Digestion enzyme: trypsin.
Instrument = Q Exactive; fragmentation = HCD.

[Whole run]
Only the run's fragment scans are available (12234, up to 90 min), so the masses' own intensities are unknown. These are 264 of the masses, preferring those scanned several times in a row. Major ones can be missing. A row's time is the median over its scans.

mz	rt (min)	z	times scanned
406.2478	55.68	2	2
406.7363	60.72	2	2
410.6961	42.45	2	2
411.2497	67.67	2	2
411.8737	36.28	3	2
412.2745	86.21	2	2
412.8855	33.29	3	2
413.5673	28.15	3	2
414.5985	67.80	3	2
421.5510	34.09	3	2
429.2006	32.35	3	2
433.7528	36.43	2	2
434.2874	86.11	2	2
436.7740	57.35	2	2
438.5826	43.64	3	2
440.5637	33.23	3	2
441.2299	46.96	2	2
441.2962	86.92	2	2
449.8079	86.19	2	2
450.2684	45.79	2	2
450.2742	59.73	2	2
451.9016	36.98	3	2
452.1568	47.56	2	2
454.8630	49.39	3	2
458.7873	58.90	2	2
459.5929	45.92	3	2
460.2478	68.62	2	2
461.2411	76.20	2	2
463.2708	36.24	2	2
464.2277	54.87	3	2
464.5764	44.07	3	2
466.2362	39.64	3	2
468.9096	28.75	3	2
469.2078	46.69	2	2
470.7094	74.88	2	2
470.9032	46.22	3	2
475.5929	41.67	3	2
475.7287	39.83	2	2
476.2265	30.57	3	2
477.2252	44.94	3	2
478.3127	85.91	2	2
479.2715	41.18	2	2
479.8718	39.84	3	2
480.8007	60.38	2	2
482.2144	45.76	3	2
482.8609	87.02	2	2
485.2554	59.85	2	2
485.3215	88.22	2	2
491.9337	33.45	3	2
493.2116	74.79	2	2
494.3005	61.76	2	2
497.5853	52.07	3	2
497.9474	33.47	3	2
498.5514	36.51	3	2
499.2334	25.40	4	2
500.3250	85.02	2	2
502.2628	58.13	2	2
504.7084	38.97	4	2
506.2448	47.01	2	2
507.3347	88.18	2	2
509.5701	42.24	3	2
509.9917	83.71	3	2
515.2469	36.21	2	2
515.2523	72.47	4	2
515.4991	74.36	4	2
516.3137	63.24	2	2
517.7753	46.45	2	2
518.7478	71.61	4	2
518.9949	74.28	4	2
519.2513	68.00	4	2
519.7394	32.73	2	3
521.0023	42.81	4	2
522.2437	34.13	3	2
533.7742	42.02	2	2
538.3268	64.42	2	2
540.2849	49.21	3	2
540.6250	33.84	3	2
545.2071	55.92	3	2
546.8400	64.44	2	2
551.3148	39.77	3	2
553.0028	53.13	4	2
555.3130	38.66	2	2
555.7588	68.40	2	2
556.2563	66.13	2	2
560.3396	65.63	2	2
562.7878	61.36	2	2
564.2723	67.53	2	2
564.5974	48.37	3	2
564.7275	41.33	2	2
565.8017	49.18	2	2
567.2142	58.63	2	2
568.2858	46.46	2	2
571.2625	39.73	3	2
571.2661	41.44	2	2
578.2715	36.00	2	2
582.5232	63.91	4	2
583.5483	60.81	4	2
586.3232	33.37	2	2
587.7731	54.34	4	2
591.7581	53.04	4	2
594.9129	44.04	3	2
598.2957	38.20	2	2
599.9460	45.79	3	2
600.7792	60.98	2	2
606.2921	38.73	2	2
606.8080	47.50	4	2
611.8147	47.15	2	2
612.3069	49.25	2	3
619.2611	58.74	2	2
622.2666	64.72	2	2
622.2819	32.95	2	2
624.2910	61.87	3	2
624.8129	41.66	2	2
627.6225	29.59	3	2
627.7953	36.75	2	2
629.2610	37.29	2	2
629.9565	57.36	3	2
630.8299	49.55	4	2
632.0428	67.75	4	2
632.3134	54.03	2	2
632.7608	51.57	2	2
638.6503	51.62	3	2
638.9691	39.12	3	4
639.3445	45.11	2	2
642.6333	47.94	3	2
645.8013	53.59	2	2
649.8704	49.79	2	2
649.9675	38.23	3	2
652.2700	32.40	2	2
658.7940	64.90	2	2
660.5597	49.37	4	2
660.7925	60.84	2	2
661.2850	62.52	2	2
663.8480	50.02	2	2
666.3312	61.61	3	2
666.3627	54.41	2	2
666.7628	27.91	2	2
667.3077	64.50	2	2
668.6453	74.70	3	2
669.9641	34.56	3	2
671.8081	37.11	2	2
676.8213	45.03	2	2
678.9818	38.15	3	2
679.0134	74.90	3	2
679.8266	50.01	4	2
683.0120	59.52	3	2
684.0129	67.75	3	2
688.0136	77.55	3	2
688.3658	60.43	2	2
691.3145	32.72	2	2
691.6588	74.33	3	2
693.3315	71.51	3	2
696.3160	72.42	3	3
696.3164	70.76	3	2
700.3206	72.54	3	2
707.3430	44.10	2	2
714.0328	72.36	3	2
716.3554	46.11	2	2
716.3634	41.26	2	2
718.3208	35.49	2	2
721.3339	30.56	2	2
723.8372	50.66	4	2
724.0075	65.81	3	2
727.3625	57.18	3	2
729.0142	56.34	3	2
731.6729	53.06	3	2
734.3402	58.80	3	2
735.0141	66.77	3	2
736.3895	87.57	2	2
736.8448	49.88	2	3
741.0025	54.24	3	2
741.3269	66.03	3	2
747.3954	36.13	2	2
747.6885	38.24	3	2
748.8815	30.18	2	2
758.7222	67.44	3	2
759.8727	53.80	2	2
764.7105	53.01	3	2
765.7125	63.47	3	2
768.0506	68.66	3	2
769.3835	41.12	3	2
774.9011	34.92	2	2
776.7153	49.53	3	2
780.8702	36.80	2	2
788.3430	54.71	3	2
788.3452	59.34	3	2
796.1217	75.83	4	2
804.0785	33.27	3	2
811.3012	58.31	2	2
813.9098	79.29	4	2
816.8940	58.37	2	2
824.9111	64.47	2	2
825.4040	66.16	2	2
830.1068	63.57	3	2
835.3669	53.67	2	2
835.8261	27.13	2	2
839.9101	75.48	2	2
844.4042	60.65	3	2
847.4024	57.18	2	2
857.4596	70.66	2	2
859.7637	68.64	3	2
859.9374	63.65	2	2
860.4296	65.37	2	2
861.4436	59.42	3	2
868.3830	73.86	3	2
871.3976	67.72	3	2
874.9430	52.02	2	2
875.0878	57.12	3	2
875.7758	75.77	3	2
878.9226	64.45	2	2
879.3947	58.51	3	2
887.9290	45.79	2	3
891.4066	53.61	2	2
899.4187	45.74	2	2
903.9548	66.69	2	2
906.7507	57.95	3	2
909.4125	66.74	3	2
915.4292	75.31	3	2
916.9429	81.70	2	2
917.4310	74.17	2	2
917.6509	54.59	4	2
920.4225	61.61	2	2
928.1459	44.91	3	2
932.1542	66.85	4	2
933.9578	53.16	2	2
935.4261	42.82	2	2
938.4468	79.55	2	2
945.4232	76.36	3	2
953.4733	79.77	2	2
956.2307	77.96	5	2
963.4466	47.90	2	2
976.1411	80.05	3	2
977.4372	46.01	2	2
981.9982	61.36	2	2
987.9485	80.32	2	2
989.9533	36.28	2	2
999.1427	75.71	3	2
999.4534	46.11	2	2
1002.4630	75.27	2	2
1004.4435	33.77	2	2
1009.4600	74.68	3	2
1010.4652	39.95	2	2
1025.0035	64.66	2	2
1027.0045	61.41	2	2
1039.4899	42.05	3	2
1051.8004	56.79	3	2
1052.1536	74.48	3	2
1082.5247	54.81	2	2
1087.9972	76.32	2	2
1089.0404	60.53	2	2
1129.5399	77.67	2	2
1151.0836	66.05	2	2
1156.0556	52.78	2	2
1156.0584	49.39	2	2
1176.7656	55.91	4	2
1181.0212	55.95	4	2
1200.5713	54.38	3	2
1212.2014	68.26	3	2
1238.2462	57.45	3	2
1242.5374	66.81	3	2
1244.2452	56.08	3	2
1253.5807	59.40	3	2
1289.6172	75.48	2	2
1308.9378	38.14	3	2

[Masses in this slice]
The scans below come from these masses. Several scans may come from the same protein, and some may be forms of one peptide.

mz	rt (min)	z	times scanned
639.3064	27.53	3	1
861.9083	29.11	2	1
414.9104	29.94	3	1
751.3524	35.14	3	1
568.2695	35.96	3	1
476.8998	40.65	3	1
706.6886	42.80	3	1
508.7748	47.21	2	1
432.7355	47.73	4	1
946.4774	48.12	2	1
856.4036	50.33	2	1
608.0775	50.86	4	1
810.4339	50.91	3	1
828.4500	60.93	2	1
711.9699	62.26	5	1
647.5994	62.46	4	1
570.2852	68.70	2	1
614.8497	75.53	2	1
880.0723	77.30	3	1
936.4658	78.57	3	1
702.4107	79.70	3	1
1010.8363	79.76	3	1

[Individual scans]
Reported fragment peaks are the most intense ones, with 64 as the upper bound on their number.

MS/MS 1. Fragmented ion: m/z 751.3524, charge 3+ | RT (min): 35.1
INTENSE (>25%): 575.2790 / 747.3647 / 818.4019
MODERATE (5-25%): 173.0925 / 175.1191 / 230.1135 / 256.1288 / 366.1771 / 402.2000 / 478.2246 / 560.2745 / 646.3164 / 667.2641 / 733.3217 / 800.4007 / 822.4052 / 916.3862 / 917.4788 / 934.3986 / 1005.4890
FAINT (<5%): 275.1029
Best match: ATTQPAYNSAENSVATAPSTDR
P(correct): 0.90
Competing matches: nothing close
Peak annotations: 173.09 b2; 175.12 y1; 230.11 int(TQ); 256.13 b3-H2O; 402.20 b4; 478.22 y4; 575.28 y5; 646.32 y6; 747.36 y7; 818.40 y8; 917.48 y9

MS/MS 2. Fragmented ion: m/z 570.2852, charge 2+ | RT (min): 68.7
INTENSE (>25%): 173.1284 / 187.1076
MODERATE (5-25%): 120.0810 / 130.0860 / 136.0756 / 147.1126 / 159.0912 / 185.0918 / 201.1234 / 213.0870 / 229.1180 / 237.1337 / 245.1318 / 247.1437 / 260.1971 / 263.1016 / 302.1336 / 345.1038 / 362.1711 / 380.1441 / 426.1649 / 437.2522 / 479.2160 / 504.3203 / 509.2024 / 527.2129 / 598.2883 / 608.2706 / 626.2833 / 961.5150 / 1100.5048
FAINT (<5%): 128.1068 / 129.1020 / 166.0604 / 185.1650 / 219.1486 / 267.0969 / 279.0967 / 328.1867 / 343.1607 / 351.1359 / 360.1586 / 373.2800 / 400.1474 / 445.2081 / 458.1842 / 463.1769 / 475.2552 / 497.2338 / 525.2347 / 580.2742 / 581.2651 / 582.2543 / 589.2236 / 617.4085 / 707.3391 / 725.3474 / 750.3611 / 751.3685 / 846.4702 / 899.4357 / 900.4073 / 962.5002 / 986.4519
Best match: VTYDFVLDPA
P(correct): 0.99
Competing matches: nothing close
Peak annotations: 120.08 imm F; 136.08 imm Y; 173.13 a2; 185.09 int(DP-CO); 187.11 y2; 201.12 b2; 213.09 int(DP); 219.15 int(FV-CO); 229.12 int(LD); 247.14 int(FV); 263.10 int(DF); 279.10 int(YD); 302.13 y3; 328.19 int(VLD); 362.17 int(DFV); 380.14 int(TYD); 426.16 int(YDF); 475.26 int(DFVL); 479.22 b4; 525.23 int(YDFV); 527.21 int(TYDF); 598.29 a5; 608.27 b5-H2O; 626.28 b5; 707.34 b6-H2O; 725.35 b6

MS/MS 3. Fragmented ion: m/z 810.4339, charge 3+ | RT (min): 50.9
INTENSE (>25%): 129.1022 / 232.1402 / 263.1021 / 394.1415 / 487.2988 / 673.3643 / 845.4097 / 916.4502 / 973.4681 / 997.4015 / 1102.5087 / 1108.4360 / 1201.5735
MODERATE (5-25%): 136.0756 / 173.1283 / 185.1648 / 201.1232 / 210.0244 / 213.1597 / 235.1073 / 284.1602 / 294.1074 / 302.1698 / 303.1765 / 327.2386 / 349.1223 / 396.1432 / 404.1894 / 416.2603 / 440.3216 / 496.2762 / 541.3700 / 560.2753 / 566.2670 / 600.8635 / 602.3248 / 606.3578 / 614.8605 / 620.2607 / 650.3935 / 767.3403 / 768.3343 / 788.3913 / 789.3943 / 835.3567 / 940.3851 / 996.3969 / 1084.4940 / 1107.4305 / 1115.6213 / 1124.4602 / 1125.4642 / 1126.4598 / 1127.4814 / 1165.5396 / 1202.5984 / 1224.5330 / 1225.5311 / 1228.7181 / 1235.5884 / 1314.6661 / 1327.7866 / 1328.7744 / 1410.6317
Best match: KVVITKDETTIVEGAGDADAIAGR
P(correct): 0.99
Competing matches: nothing close
Peak annotations: 185.16 int(VI-CO); 213.16 int(VI); 232.14 y2; 303.18 y3; 327.24 b3; 416.26 y4; 440.32 b4; 487.30 y5; 541.37 b5; 602.32 y6; 614.86 b11 2+; 673.36 y7; 788.39 y8; 789.39 y8 isotope; 845.41 y9; 916.45 y10; 973.47 y11; 1084.49 y12-H2O; 1102.51 y12; 1115.62 b10; 1201.57 y13; 1228.72 b11; 1314.67 y14; 1327.79 b12

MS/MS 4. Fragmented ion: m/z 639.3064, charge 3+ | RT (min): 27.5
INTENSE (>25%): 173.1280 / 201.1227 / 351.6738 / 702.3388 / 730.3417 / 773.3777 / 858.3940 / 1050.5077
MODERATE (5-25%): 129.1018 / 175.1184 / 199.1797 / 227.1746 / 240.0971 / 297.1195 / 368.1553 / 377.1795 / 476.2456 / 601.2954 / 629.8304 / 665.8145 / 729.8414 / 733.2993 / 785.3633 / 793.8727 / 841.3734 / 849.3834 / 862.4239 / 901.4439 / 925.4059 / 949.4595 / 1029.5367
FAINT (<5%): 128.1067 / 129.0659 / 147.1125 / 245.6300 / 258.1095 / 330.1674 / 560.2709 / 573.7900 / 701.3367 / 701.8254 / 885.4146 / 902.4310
Best match: SIEQGAEGDKQAPEVSDR
P(correct): 0.99
Competing matches: nothing close
Peak annotations: 129.07 int(GA); 173.13 a2; 175.12 y1; 201.12 b2; 240.10 int(EQ-H2O); 258.11 int(EQ); 330.17 b3; 351.67 y6 2+; 377.18 y3; 476.25 y4; 601.30 y11 2+; 665.81 y12 2+; 701.34 y13 2+; 702.34 y6; 729.84 y14 2+; 730.34 y14 2+ isotope; 773.38 y7; 785.36 y15-NH3 2+; 793.87 y15 2+; 849.38 y16-H2O 2+; 858.39 y16 2+; 901.44 y8; 1029.54 y9

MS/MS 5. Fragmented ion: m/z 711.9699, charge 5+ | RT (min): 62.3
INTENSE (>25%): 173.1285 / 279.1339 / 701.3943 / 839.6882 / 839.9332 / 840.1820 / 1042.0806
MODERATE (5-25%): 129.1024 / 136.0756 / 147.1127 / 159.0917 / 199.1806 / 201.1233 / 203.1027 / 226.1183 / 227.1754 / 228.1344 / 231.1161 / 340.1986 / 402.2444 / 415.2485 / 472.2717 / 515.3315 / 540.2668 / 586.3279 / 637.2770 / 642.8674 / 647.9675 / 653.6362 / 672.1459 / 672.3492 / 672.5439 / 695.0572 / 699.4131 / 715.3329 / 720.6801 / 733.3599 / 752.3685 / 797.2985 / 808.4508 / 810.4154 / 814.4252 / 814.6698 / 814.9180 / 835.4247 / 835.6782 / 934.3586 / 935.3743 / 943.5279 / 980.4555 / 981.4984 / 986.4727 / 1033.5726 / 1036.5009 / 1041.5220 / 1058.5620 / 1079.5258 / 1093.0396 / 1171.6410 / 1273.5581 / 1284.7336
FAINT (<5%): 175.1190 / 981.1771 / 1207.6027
Best match: SITGEQHEDHPNKPPYNTLILIDNKGEIVQR
P(correct): 0.90
Competing matches: nothing close
Peak annotations: 136.08 imm Y; 173.13 a2; 175.12 y1; 201.12 b2; 340.20 int(PNK); 402.24 y3; 415.25 y7 2+; 472.27 y8 2+; 515.33 y4; 586.33 y10 2+; 642.87 y11 2+; 695.06 y18 3+; 699.41 y12 2+; 701.39 y6; 943.53 y8; 1033.57 y18-NH3 2+; 1041.52 y9-NH3; 1042.08 y18 2+; 1058.56 y9; 1171.64 y10; 1284.73 y11

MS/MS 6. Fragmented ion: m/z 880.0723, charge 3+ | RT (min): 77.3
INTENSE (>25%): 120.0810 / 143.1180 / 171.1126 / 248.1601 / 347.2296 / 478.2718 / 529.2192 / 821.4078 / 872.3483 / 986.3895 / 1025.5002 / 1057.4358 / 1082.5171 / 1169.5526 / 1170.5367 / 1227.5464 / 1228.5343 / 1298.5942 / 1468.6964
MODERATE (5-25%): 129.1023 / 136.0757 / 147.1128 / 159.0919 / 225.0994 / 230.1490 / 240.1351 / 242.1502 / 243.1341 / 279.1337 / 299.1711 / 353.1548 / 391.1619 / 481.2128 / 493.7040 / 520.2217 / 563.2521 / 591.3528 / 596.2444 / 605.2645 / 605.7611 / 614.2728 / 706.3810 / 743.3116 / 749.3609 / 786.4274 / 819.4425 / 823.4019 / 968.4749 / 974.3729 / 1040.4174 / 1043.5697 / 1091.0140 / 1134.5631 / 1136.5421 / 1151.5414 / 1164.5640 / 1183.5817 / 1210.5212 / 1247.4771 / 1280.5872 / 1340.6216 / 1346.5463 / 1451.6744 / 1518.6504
Best match: SHQQDFENALGLESGGFDDLMVTK
P(correct): 0.99
Competing matches: nothing close
Peak annotations: 120.08 imm F; 129.10 y1-H2O; 143.12 int(LG-CO); 147.11 y1; 171.11 int(LG); 225.10 b2; 230.15 y2-H2O; 242.15 int(ALG); 243.13 int(LE); 248.16 y2; 299.17 int(NAL); 347.23 y3; 353.15 b3; 391.16 int(QDF); 478.27 y4; 481.21 b4; 493.70 b8 2+; 520.22 b9-H2O 2+; 529.22 b9 2+; 591.35 y5; 596.24 b5; 605.26 b11-H2O 2+; 605.76 b11-NH3 2+; 614.27 b11 2+; 706.38 y6; 743.31 b6; 821.41 y7; 872.35 b7; 968.47 y8; 986.39 b8; 1025.50 y9; 1040.42 b9-NH3; 1057.44 b9; 1082.52 y10; 1151.54 y11-H2O; 1169.55 y11; 1210.52 b11-NH3; 1227.55 b11; 1280.59 y12-H2O; 1298.59 y12; 1340.62 b12; 1451.67 b13-H2O; 1468.70 y14

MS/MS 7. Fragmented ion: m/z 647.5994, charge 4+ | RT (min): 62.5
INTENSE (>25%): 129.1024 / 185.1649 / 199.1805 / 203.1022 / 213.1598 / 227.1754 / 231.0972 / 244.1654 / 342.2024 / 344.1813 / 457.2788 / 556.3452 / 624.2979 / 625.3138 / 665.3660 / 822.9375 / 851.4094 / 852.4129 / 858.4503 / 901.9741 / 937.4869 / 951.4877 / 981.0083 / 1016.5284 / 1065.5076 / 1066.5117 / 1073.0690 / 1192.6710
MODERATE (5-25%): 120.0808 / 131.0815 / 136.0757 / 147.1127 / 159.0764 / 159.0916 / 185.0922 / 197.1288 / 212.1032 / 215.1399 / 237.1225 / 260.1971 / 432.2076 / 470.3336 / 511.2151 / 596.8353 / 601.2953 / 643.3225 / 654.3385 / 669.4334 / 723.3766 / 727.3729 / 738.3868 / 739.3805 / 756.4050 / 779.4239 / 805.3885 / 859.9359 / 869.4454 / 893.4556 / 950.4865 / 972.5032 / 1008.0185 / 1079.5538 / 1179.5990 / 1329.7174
Best match: VLTELASASASLDHPLLNERPEPK
P(correct): 0.99
Competing matches: nothing close
Peak annotations: 129.10 y1-H2O; 131.08 int(AS-CO); 147.11 y1; 159.08 int(AS); 185.16 a2; 197.13 int(LT-H2O); 199.18 int(LL-CO); 203.10 int(TE-CO); 213.16 b2; 215.14 int(LT); 227.18 int(LL); 231.10 int(TE); 244.17 y2; 344.18 int(LTE); 596.84 y10 2+; 654.34 y18 3+; 665.37 y11 2+; 738.39 y6-NH3; 779.42 y13 2+; 822.94 y14 2+; 852.41 y7-NH3; 858.45 y15 2+; 869.45 y7; 893.46 y16-NH3 2+; 901.97 y16 2+; 937.49 y17 2+; 972.50 b19-H2O 2+; 981.01 y18 2+; 1008.02 y19-NH3 2+; 1016.53 y19 2+; 1073.07 y20 2+; 1179.60 y22-NH3 2+; 1192.67 y10; 1329.72 y11

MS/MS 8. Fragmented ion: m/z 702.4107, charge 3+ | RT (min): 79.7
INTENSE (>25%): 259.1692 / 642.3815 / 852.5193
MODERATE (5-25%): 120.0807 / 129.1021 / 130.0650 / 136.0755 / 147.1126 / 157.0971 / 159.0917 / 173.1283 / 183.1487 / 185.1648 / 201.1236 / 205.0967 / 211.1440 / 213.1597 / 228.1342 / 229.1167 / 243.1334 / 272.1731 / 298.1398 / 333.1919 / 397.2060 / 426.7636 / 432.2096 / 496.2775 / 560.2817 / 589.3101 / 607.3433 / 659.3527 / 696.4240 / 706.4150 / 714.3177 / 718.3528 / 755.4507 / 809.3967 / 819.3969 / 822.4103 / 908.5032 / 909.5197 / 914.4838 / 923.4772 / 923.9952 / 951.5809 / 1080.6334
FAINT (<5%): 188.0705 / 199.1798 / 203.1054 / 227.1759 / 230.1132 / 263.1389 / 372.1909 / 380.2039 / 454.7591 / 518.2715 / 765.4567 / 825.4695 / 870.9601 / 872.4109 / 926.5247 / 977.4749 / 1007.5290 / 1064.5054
Best match: VLEQLLETVEVPLPEAVVK
P(correct): 0.98
Competing matches: nothing close
Peak annotations: 129.10 y1-H2O; 147.11 y1; 173.13 y3 2+; 185.16 a2; 213.16 b2; 298.14 int(PEA); 397.21 int(PEAV); 426.76 y8 2+; 496.28 int(PEAVV); 607.34 int(PLPEAV); 642.38 y6; 696.42 b6; 825.47 b7; 852.52 y8; 908.50 b8-H2O; 926.52 b8; 951.58 y9; 1080.63 y10

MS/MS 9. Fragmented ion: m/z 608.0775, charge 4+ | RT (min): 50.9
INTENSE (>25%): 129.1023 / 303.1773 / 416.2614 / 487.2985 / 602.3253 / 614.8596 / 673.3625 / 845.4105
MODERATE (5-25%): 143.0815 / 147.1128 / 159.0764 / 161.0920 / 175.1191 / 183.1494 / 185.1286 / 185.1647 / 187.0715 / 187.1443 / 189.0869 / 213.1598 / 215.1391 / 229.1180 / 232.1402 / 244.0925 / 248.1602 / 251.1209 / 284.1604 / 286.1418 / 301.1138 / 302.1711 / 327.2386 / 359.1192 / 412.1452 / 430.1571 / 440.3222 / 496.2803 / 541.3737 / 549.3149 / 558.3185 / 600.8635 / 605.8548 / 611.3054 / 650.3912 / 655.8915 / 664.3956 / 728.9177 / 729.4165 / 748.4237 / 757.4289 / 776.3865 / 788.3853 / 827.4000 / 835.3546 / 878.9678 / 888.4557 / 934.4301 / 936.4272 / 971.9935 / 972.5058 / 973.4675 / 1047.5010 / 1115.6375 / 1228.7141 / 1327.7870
Same neutral mass as scan 3, at another charge and at about the same time. Recurring here: scan 3's y3, y4, y5, y6, y7, y8, y9 and y11.
Best match: KVVITKDETTIVEGAGDADAIAGR
P(correct): 0.99
Competing matches: nothing close
Peak annotations: 159.08 int(EG-CO); 175.12 y1; 185.13 int(AI); 185.16 int(VI-CO); 187.07 int(EG); 187.14 int(IT-CO); 213.16 int(VI); 215.14 int(IT); 229.12 int(VE); 232.14 y2; 244.09 int(AGD); 286.14 int(VEG); 301.11 int(GAGD); 303.18 y3; 327.24 b3; 359.12 int(GDAD); 416.26 y4; 440.32 b4; 487.30 y5; 541.37 b5; 549.31 b10-H2O 2+; 558.32 b10 2+; 602.33 y6; 605.85 b11-H2O 2+; 614.86 b11 2+; 664.40 b12 2+; 673.36 y7; 728.92 b13 2+; 729.42 b13 2+ isotope; 748.42 b14-H2O 2+; 757.43 b14 2+; 788.39 y8; 827.40 y9-H2O; 845.41 y9; 878.97 b17 2+; 971.99 b19 2+; 973.47 y11; 1115.64 b10; 1228.71 b11; 1327.79 b12

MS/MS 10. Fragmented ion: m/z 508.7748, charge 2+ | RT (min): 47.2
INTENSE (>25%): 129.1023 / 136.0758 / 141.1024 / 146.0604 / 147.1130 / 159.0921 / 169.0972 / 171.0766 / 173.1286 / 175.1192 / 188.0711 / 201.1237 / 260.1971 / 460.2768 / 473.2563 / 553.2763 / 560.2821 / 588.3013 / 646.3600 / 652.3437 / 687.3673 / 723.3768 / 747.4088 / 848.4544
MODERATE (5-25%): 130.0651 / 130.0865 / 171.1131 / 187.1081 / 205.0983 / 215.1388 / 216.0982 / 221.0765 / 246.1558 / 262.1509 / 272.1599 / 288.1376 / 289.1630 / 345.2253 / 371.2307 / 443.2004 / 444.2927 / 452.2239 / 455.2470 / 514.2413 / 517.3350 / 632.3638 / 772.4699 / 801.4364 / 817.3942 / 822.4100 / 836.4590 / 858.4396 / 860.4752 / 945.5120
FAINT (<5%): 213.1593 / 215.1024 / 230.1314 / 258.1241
Best match: APTTWAELK
P(correct): 0.99
Competing matches: nothing close
Peak annotations: 129.10 y1-H2O; 130.09 y1-NH3; 141.10 a2; 147.11 y1; 159.09 imm W; 169.10 b2; 260.20 y2; 371.23 y3-H2O; 460.28 y4; 473.26 y8 2+; 646.36 y5; 747.41 y6; 848.45 y7; 945.51 y8

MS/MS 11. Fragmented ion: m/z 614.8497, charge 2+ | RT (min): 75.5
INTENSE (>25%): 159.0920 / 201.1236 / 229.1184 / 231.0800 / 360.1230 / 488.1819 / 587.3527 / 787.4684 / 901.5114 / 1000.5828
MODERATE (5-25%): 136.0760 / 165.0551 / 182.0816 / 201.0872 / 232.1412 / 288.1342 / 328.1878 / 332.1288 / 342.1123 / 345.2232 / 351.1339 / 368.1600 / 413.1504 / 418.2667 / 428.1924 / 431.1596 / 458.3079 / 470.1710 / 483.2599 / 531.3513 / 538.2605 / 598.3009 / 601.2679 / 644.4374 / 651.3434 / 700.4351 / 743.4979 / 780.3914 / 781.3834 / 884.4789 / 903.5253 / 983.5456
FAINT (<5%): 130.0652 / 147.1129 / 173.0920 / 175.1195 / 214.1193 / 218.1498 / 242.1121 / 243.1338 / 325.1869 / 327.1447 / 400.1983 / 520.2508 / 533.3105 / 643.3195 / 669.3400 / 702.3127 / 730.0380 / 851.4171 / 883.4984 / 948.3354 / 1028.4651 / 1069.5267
Best match: DLVNSLELLGR
P(correct): 0.99
Competing matches: nothing close
Peak annotations: 175.12 y1; 201.12 a2; 214.12 int(VN); 229.12 b2; 232.14 y2; 243.13 int(LE); 328.19 b3; 345.22 y3; 458.31 y4; 587.35 y5; 700.44 y6; 787.47 y7; 883.50 y8-H2O; 884.48 b8; 901.51 y8; 983.55 y9-NH3; 1000.58 y9

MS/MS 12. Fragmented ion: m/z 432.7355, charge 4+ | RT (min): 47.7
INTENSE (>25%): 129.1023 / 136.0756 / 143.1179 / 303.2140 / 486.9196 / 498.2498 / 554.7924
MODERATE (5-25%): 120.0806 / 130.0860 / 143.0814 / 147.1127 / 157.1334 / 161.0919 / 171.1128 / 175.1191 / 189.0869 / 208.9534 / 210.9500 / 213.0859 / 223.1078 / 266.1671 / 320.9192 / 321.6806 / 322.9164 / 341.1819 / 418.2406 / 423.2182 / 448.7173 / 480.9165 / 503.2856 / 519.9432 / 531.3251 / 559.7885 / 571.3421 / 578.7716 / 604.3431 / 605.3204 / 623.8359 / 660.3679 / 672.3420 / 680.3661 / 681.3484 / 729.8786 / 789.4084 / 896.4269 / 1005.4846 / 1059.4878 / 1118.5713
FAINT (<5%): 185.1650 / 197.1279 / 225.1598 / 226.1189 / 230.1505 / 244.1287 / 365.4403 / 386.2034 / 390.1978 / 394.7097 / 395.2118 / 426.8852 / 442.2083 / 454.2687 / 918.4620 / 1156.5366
Best match: GLVPDKLSEEELDKR
P(correct): 0.99
Competing matches: nothing close
Peak annotations: 143.12 a2; 171.11 b2; 175.12 y1; 197.13 int(VP); 213.09 int(PD); 244.13 int(DK); 266.17 y4 2+; 303.21 y2; 321.68 y5-H2O 2+; 341.18 int(PDK); 365.44 y12 4+; 386.20 y6-H2O 2+; 395.21 y6 2+; 418.24 y3; 454.27 int(PDKL); 486.92 y12 3+; 519.94 y13 3+; 531.33 y4; 559.79 y9 2+; 623.84 y10 2+; 660.37 y5; 672.34 y11-H2O 2+; 681.35 y11 2+; 729.88 y12 2+; 789.41 y6; 918.46 y7; 1005.48 y8; 1118.57 y9

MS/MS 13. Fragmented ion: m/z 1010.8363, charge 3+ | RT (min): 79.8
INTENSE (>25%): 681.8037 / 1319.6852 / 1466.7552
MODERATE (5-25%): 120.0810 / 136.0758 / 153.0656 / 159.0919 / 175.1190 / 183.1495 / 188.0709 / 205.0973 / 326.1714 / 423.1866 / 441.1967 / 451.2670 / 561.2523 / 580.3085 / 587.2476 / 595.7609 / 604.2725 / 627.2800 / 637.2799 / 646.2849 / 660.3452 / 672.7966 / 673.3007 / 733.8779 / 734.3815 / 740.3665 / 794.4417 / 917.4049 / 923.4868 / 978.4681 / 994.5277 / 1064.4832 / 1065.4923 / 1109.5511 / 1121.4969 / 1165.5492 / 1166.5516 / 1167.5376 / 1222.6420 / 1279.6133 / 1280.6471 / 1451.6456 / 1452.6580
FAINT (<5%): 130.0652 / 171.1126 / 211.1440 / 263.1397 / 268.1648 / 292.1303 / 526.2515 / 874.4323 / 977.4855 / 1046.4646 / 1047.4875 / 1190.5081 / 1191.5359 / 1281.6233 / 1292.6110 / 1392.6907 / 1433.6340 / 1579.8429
Best match: ATLGNM[Oxidation]SPEFGSTAAIFPIDAETIEYLR
P(correct): 0.90
Competing matches: nothing close
Peak annotations: 120.08 imm F; 136.08 imm Y; 171.11 int(LG); 175.12 y1; 183.15 int(PI-CO); 205.10 int(FG); 211.14 int(PI); 268.16 b3-H2O; 292.13 int(FGS); 326.17 int(PID); 451.27 y3; 526.25 int(PIDAE); 580.31 y4; 587.25 b6-NH3; 604.27 b6; 660.35 y11 2+; 673.30 b7-H2O; 733.88 y12 2+; 734.38 y12 2+ isotope; 794.44 y6; 917.40 b9; 923.49 y7; 977.49 y8-NH3; 994.53 y8; 1046.46 b10-H2O; 1064.48 b10; 1109.55 y9; 1121.50 b11; 1190.51 b12-H2O; 1222.64 y10; 1319.69 y11; 1433.63 b15-H2O; 1451.65 b15; 1452.66 b15 isotope; 1466.76 y12; 1579.84 y13

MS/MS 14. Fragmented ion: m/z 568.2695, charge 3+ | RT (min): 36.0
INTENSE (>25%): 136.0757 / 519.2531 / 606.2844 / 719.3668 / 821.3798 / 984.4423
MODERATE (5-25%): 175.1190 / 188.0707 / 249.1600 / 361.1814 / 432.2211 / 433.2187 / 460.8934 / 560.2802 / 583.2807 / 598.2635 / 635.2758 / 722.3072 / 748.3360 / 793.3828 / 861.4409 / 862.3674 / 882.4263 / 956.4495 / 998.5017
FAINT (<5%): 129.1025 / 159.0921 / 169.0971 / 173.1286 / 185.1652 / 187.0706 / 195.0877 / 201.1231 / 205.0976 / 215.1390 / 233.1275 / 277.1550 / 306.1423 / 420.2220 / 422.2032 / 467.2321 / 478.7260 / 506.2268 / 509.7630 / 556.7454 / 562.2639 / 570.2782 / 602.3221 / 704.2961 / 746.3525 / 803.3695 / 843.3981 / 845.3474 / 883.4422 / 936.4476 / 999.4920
Best match: YREGESVYISSAGER
P(correct): 0.90
Competing matches: nothing close
Peak annotations: 136.08 imm Y; 173.13 int(IS-CO); 175.12 y1; 187.07 int(EG); 201.12 int(IS); 249.16 int(YI-CO); 277.16 int(YI); 361.18 y3; 432.22 y4; 506.23 b4; 519.25 y5; 562.26 precursor-H2O 3+; 606.28 y6; 635.28 b5; 704.30 b6-H2O; 719.37 y7; 722.31 b6; 793.38 a7; 803.37 b7-H2O; 821.38 b7; 882.43 y8; 956.45 a8; 984.44 b8

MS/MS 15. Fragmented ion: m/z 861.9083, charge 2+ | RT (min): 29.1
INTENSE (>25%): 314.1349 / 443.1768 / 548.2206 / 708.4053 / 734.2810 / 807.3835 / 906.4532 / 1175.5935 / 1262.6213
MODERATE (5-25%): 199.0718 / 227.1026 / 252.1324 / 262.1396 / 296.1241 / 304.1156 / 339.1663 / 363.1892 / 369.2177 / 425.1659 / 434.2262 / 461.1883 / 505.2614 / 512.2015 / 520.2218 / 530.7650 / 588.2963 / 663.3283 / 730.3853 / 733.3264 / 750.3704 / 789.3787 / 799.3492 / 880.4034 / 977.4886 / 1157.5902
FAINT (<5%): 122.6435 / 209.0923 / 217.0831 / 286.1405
Best match: [Acetyl]-TTSESPTAVGSGTAATDK
P(correct): 0.99
Competing matches: nothing close
Peak annotations: 199.07 int(SE-H2O); 217.08 int(SE); 227.10 b2-H2O; 262.14 y2; 286.14 int(SPT); 304.12 int(SES); 314.13 b3-H2O; 363.19 y3; 434.23 y4; 443.18 b4-H2O; 461.19 b4; 505.26 y5; 520.22 a5; 530.77 y12-H2O 2+; 548.22 b5; 588.30 y13 2+; 663.33 y7; 750.37 y8; 789.38 y9-H2O; 799.35 b8-H2O; 807.38 y9; 906.45 y10; 977.49 y11; 1157.59 y13-H2O; 1175.59 y13; 1262.62 y14

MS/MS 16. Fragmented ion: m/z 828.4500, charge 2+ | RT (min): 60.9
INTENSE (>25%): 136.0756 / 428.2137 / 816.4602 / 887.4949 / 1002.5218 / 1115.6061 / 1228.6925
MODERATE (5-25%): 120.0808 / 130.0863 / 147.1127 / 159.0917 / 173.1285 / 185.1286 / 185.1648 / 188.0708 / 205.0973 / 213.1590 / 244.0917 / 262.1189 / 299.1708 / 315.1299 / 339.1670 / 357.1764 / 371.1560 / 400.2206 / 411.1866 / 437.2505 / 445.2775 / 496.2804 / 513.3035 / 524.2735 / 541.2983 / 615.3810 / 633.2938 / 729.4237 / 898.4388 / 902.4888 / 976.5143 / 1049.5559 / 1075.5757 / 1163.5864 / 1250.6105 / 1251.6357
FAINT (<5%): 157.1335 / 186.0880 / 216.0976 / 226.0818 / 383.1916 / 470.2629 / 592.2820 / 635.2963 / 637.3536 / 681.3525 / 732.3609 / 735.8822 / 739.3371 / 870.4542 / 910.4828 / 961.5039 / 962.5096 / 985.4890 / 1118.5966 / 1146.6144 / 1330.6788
Best match: LANELLDASNGLGAAVK
P(correct): 0.99
Competing matches: nothing close
Peak annotations: 130.09 y1-NH3; 147.11 y1; 157.13 a2; 185.13 b2; 186.09 int(AN); 216.10 int(NE-CO); 226.08 int(NE-H2O); 244.09 int(NE); 299.17 b3; 315.13 int(ANE); 339.17 int(NEL-H2O); 357.18 int(NEL); 400.22 y9-NH3 2+; 411.19 b4-NH3; 428.21 b4; 445.28 y5; 470.26 int(NELL); 513.30 a5; 524.27 b5-NH3; 541.30 b5; 615.38 y7; 637.35 b6-NH3; 729.42 y8; 816.46 y9; 887.49 y10; 985.49 y11-NH3; 1002.52 y11; 1115.61 y12; 1228.69 y13

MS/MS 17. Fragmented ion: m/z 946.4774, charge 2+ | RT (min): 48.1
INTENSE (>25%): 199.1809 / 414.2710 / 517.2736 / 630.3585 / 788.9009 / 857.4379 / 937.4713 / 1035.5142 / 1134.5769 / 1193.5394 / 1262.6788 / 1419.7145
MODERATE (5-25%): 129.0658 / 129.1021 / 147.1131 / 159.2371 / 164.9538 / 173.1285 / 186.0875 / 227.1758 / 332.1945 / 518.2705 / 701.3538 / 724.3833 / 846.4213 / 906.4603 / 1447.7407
Best match: SLDEGQKVEFEIGQGQK
P(correct): 0.99
Competing matches: nothing close
Peak annotations: 129.10 y1-H2O; 147.11 y1; 173.13 a2; 186.09 int(GQ); 332.19 y3; 517.27 y5; 630.36 y6; 724.38 y13 2+; 788.90 y14 2+; 846.42 y15 2+; 857.44 b8; 906.46 y8; 937.47 precursor-H2O 2+; 1035.51 y9; 1134.58 y10; 1262.68 y11; 1447.74 y13

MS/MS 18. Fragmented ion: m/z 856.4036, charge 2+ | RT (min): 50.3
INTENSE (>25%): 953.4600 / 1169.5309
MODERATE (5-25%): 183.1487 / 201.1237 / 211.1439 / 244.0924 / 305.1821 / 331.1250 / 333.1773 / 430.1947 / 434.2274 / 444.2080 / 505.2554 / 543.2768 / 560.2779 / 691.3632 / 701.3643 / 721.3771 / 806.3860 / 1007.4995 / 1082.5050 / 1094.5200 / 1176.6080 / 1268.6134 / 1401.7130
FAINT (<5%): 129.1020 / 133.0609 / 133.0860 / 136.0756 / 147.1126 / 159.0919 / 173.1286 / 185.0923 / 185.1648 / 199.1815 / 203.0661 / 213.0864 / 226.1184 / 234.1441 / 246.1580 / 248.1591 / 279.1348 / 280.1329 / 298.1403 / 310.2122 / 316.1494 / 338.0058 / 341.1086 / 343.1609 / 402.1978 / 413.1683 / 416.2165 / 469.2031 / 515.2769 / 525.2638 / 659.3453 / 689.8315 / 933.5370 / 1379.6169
Best match: ISDQVSEFDSVAEASK
P(correct): 0.99
Competing matches: nothing close
Peak annotations: 129.10 y1-H2O; 147.11 y1; 173.13 a2; 201.12 b2; 203.07 int(SD); 234.14 y2; 244.09 int(DQ); 298.14 b3-H2O; 305.18 y3; 316.15 b3; 331.13 int(SDQ); 343.16 int(DQV); 416.22 y4-H2O; 430.19 int(SDQV); 434.23 y4; 444.21 b4; 505.26 y5; 525.26 b5-H2O; 543.28 b5; 689.83 y13-H2O 2+; 691.36 y7; 806.39 y8; 953.46 y9; 1082.51 y10; 1169.53 y11; 1268.61 y12; 1379.62 y13-NH3
Looks chimeric with: LPVPQNEVITDASVTK, 2+, precursor 855.97. Ions: 211.14 b2; 248.16 y2; 310.21 b3; 721.38 y7; 1176.61 y11; 1401.71 y13

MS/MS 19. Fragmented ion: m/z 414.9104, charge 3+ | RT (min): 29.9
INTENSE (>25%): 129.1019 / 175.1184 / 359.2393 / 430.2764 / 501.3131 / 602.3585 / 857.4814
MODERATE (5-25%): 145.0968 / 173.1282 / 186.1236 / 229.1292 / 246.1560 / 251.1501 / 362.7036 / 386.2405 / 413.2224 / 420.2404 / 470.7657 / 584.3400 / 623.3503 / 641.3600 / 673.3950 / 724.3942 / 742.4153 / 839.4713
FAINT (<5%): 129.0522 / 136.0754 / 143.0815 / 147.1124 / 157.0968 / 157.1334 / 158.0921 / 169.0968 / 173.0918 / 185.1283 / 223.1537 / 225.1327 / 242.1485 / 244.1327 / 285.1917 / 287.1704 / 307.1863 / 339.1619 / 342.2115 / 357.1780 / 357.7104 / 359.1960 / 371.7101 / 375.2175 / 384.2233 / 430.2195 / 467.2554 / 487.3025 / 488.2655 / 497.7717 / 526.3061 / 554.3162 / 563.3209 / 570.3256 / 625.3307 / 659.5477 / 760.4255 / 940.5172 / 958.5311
Best match: VGKTPSATAALAR
P(correct): 0.99
Competing matches: nothing close
Peak annotations: 129.10 a2; 143.08 int(AA); 145.10 int(AT-CO); 157.10 b2; 157.13 int(AL-CO); 158.09 y1-NH3; 173.09 int(AT); 175.12 y1; 185.13 int(AL); 186.12 int(GK); 229.13 y2-NH3; 242.15 b5 2+; 246.16 y2; 285.19 b3; 287.17 int(GKT); 342.21 y3-NH3; 357.18 int(TPSA); 359.24 y3; 362.70 b8-H2O 2+; 371.71 b8 2+; 384.22 int(GKTP); 386.24 b4; 420.24 y9-H2O 2+; 430.28 y4; 470.77 y10-H2O 2+; 501.31 y5; 563.32 y12-H2O 2+; 570.33 b6; 602.36 y6; 623.35 b7-H2O; 641.36 b7; 673.40 y7; 724.39 b8-H2O; 742.42 b8; 760.43 y8; 839.47 y9-H2O; 857.48 y9; 940.52 y10-H2O; 958.53 y10

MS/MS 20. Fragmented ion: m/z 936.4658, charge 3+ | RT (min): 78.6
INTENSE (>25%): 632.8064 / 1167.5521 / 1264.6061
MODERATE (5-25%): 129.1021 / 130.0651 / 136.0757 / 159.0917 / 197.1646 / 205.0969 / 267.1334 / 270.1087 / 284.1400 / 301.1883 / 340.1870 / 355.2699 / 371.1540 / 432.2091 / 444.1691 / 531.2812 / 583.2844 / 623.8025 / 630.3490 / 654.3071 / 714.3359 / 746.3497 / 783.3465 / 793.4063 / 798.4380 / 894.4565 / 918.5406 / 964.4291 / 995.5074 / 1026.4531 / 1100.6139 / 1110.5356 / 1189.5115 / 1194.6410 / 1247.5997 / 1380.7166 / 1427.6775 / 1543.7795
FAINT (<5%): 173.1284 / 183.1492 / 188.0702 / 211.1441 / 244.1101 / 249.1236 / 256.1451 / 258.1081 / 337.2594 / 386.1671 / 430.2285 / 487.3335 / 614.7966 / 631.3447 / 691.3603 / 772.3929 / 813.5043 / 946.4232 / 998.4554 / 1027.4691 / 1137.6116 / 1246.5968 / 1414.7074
Best match: KILPWC[Carbamidomethyl]PIEGWYPGDTTYVTEGPK
P(correct): 0.99
Competing matches: nothing close
Peak annotations: 129.10 y1-H2O; 136.08 imm Y; 159.09 imm W; 183.15 int(LP-CO); 211.14 int(LP); 244.11 int(GW); 256.15 int(PW-CO); 270.11 int(PGD); 284.14 int(PW); 301.19 y3; 337.26 b3-H2O; 340.19 int(PIE); 355.27 b3; 371.15 int(PGDT); 430.23 y4; 444.17 int(PWC[Carbamidomethyl]); 531.28 y5; 583.28 int(PIEGW); 623.80 y12-H2O 2+; 630.35 y6; 632.81 y12 2+; 654.31 int(PWC[Carbamidomethyl]PI); 714.34 y13 2+; 746.35 int(PIEGWY); 772.39 b12 2+; 783.35 int(PWC[Carbamidomethyl]PIE); 793.41 y7; 798.44 b6; 894.46 y8; 995.51 y9; 1110.54 y10; 1137.61 b9; 1167.55 y11; 1194.64 b10; 1246.60 y12-H2O; 1247.60 y12-NH3; 1264.61 y12; 1380.72 b11; 1427.68 y13; 1543.78 b12

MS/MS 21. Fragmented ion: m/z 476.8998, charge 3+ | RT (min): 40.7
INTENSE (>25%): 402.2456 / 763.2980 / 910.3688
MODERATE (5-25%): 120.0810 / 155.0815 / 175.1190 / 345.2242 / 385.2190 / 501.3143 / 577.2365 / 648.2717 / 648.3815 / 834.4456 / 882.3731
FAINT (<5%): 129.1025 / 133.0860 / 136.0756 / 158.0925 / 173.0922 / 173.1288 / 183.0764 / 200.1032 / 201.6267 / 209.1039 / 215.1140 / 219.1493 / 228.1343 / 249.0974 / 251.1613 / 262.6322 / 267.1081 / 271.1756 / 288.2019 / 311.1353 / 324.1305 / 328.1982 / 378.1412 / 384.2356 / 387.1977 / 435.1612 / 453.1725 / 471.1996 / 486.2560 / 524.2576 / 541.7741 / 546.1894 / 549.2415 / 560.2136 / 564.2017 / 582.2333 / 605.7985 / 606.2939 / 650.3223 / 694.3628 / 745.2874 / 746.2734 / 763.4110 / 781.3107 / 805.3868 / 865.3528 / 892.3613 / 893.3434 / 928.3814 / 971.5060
Best match: EAQEHADFVGGLR
P(correct): 0.99
Competing matches: nothing close
Peak annotations: 120.08 imm F; 158.09 y1-NH3; 173.09 a2; 175.12 y1; 183.08 b2-H2O; 200.10 int(AQ); 201.63 y4 2+; 209.10 int(HA); 228.13 int(GGL); 249.10 int(EH-H2O); 251.16 y5 2+; 267.11 int(EH); 271.18 y2-NH3; 288.20 y2; 311.14 b3-H2O; 324.13 int(HAD); 328.20 y3-NH3; 345.22 y3; 384.24 y4-H2O; 385.22 y4-NH3; 402.25 y4; 453.17 int(EHAD); 471.20 int(HADF); 486.26 y9 2+; 501.31 y5; 541.77 y10-H2O 2+; 577.24 b5-H2O; 605.80 y11-H2O 2+; 606.29 y11-NH3 2+; 648.27 b6-H2O; 648.38 y6; 650.32 y12 2+; 763.30 b7-H2O; 763.41 y7; 781.31 b7; 834.45 y8; 910.37 b8-H2O; 928.38 b8; 971.51 y9

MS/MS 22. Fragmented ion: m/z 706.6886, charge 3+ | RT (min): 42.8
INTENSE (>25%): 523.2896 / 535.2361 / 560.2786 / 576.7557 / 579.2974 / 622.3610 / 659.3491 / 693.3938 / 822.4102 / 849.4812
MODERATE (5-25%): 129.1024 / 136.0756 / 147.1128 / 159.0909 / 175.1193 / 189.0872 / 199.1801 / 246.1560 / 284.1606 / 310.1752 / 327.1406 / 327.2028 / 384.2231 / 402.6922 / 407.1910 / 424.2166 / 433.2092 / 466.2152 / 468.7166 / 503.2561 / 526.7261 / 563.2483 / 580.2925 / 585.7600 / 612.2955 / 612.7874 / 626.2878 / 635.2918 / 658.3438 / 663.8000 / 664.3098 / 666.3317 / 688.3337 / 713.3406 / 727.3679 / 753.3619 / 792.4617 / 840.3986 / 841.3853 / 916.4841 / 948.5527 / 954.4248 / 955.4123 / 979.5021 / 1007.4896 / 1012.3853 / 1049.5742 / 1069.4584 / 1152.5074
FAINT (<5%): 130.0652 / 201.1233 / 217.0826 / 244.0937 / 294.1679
Best match: RHGDISSSNDTVGVAVVNYK
P(correct): 0.99
Competing matches: nothing close
Peak annotations: 129.10 y1-H2O; 136.08 imm Y; 147.11 y1; 189.09 int(DT-CO); 201.12 int(IS); 217.08 int(DT); 294.17 b2; 310.18 y2; 327.20 int(VGVA); 384.22 int(AVVN); 407.19 y3-NH3; 424.22 y3; 466.22 b4; 468.72 b9-H2O 2+; 523.29 y4; 526.73 b10-NH3 2+; 535.24 b10 2+; 576.76 b11-H2O 2+; 579.30 b5; 585.76 b11 2+; 622.36 y5; 626.29 b12-H2O 2+; 635.29 b12 2+; 663.80 b13 2+; 666.33 b6; 693.39 y6; 713.34 b14 2+; 753.36 b7; 792.46 y7; 840.40 b8; 849.48 y8; 948.55 y9; 954.42 b9; 1069.46 b10; 1152.51 b11-H2O

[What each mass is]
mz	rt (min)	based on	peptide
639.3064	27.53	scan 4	SIEQGAEGDKQAPEVSDR
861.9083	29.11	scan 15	[Acetyl]-TTSESPTAVGSGTAATDK
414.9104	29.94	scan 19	VGKTPSATAALAR
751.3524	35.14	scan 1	ATTQPAYNSAENSVATAPSTDR
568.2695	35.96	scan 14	YREGESVYISSAGER
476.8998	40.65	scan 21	EAQEHADFVGGLR
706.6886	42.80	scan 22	RHGDISSSNDTVGVAVVNYK
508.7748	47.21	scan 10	APTTWAELK
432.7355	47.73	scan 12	GLVPDKLSEEELDKR
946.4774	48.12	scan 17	SLDEGQKVEFEIGQGQK
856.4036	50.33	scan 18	ISDQVSEFDSVAEASK
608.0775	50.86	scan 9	KVVITKDETTIVEGAGDADAIAGR
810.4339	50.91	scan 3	KVVITKDETTIVEGAGDADAIAGR
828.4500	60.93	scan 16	LANELLDASNGLGAAVK
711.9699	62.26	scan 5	SITGEQHEDHPNKPPYNTLILIDNKGEIVQR
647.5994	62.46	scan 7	VLTELASASASLDHPLLNERPEPK
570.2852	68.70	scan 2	VTYDFVLDPA
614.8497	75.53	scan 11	DLVNSLELLGR
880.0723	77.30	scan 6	SHQQDFENALGLESGGFDDLMVTK
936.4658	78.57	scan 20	KILPWC[Carbamidomethyl]PIEGWYPGDTTYVTEGPK
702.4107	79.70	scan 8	VLEQLLETVEVPLPEAVVK
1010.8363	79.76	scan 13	ATLGNM[Oxidation]SPEFGSTAAIFPIDAETIEYLR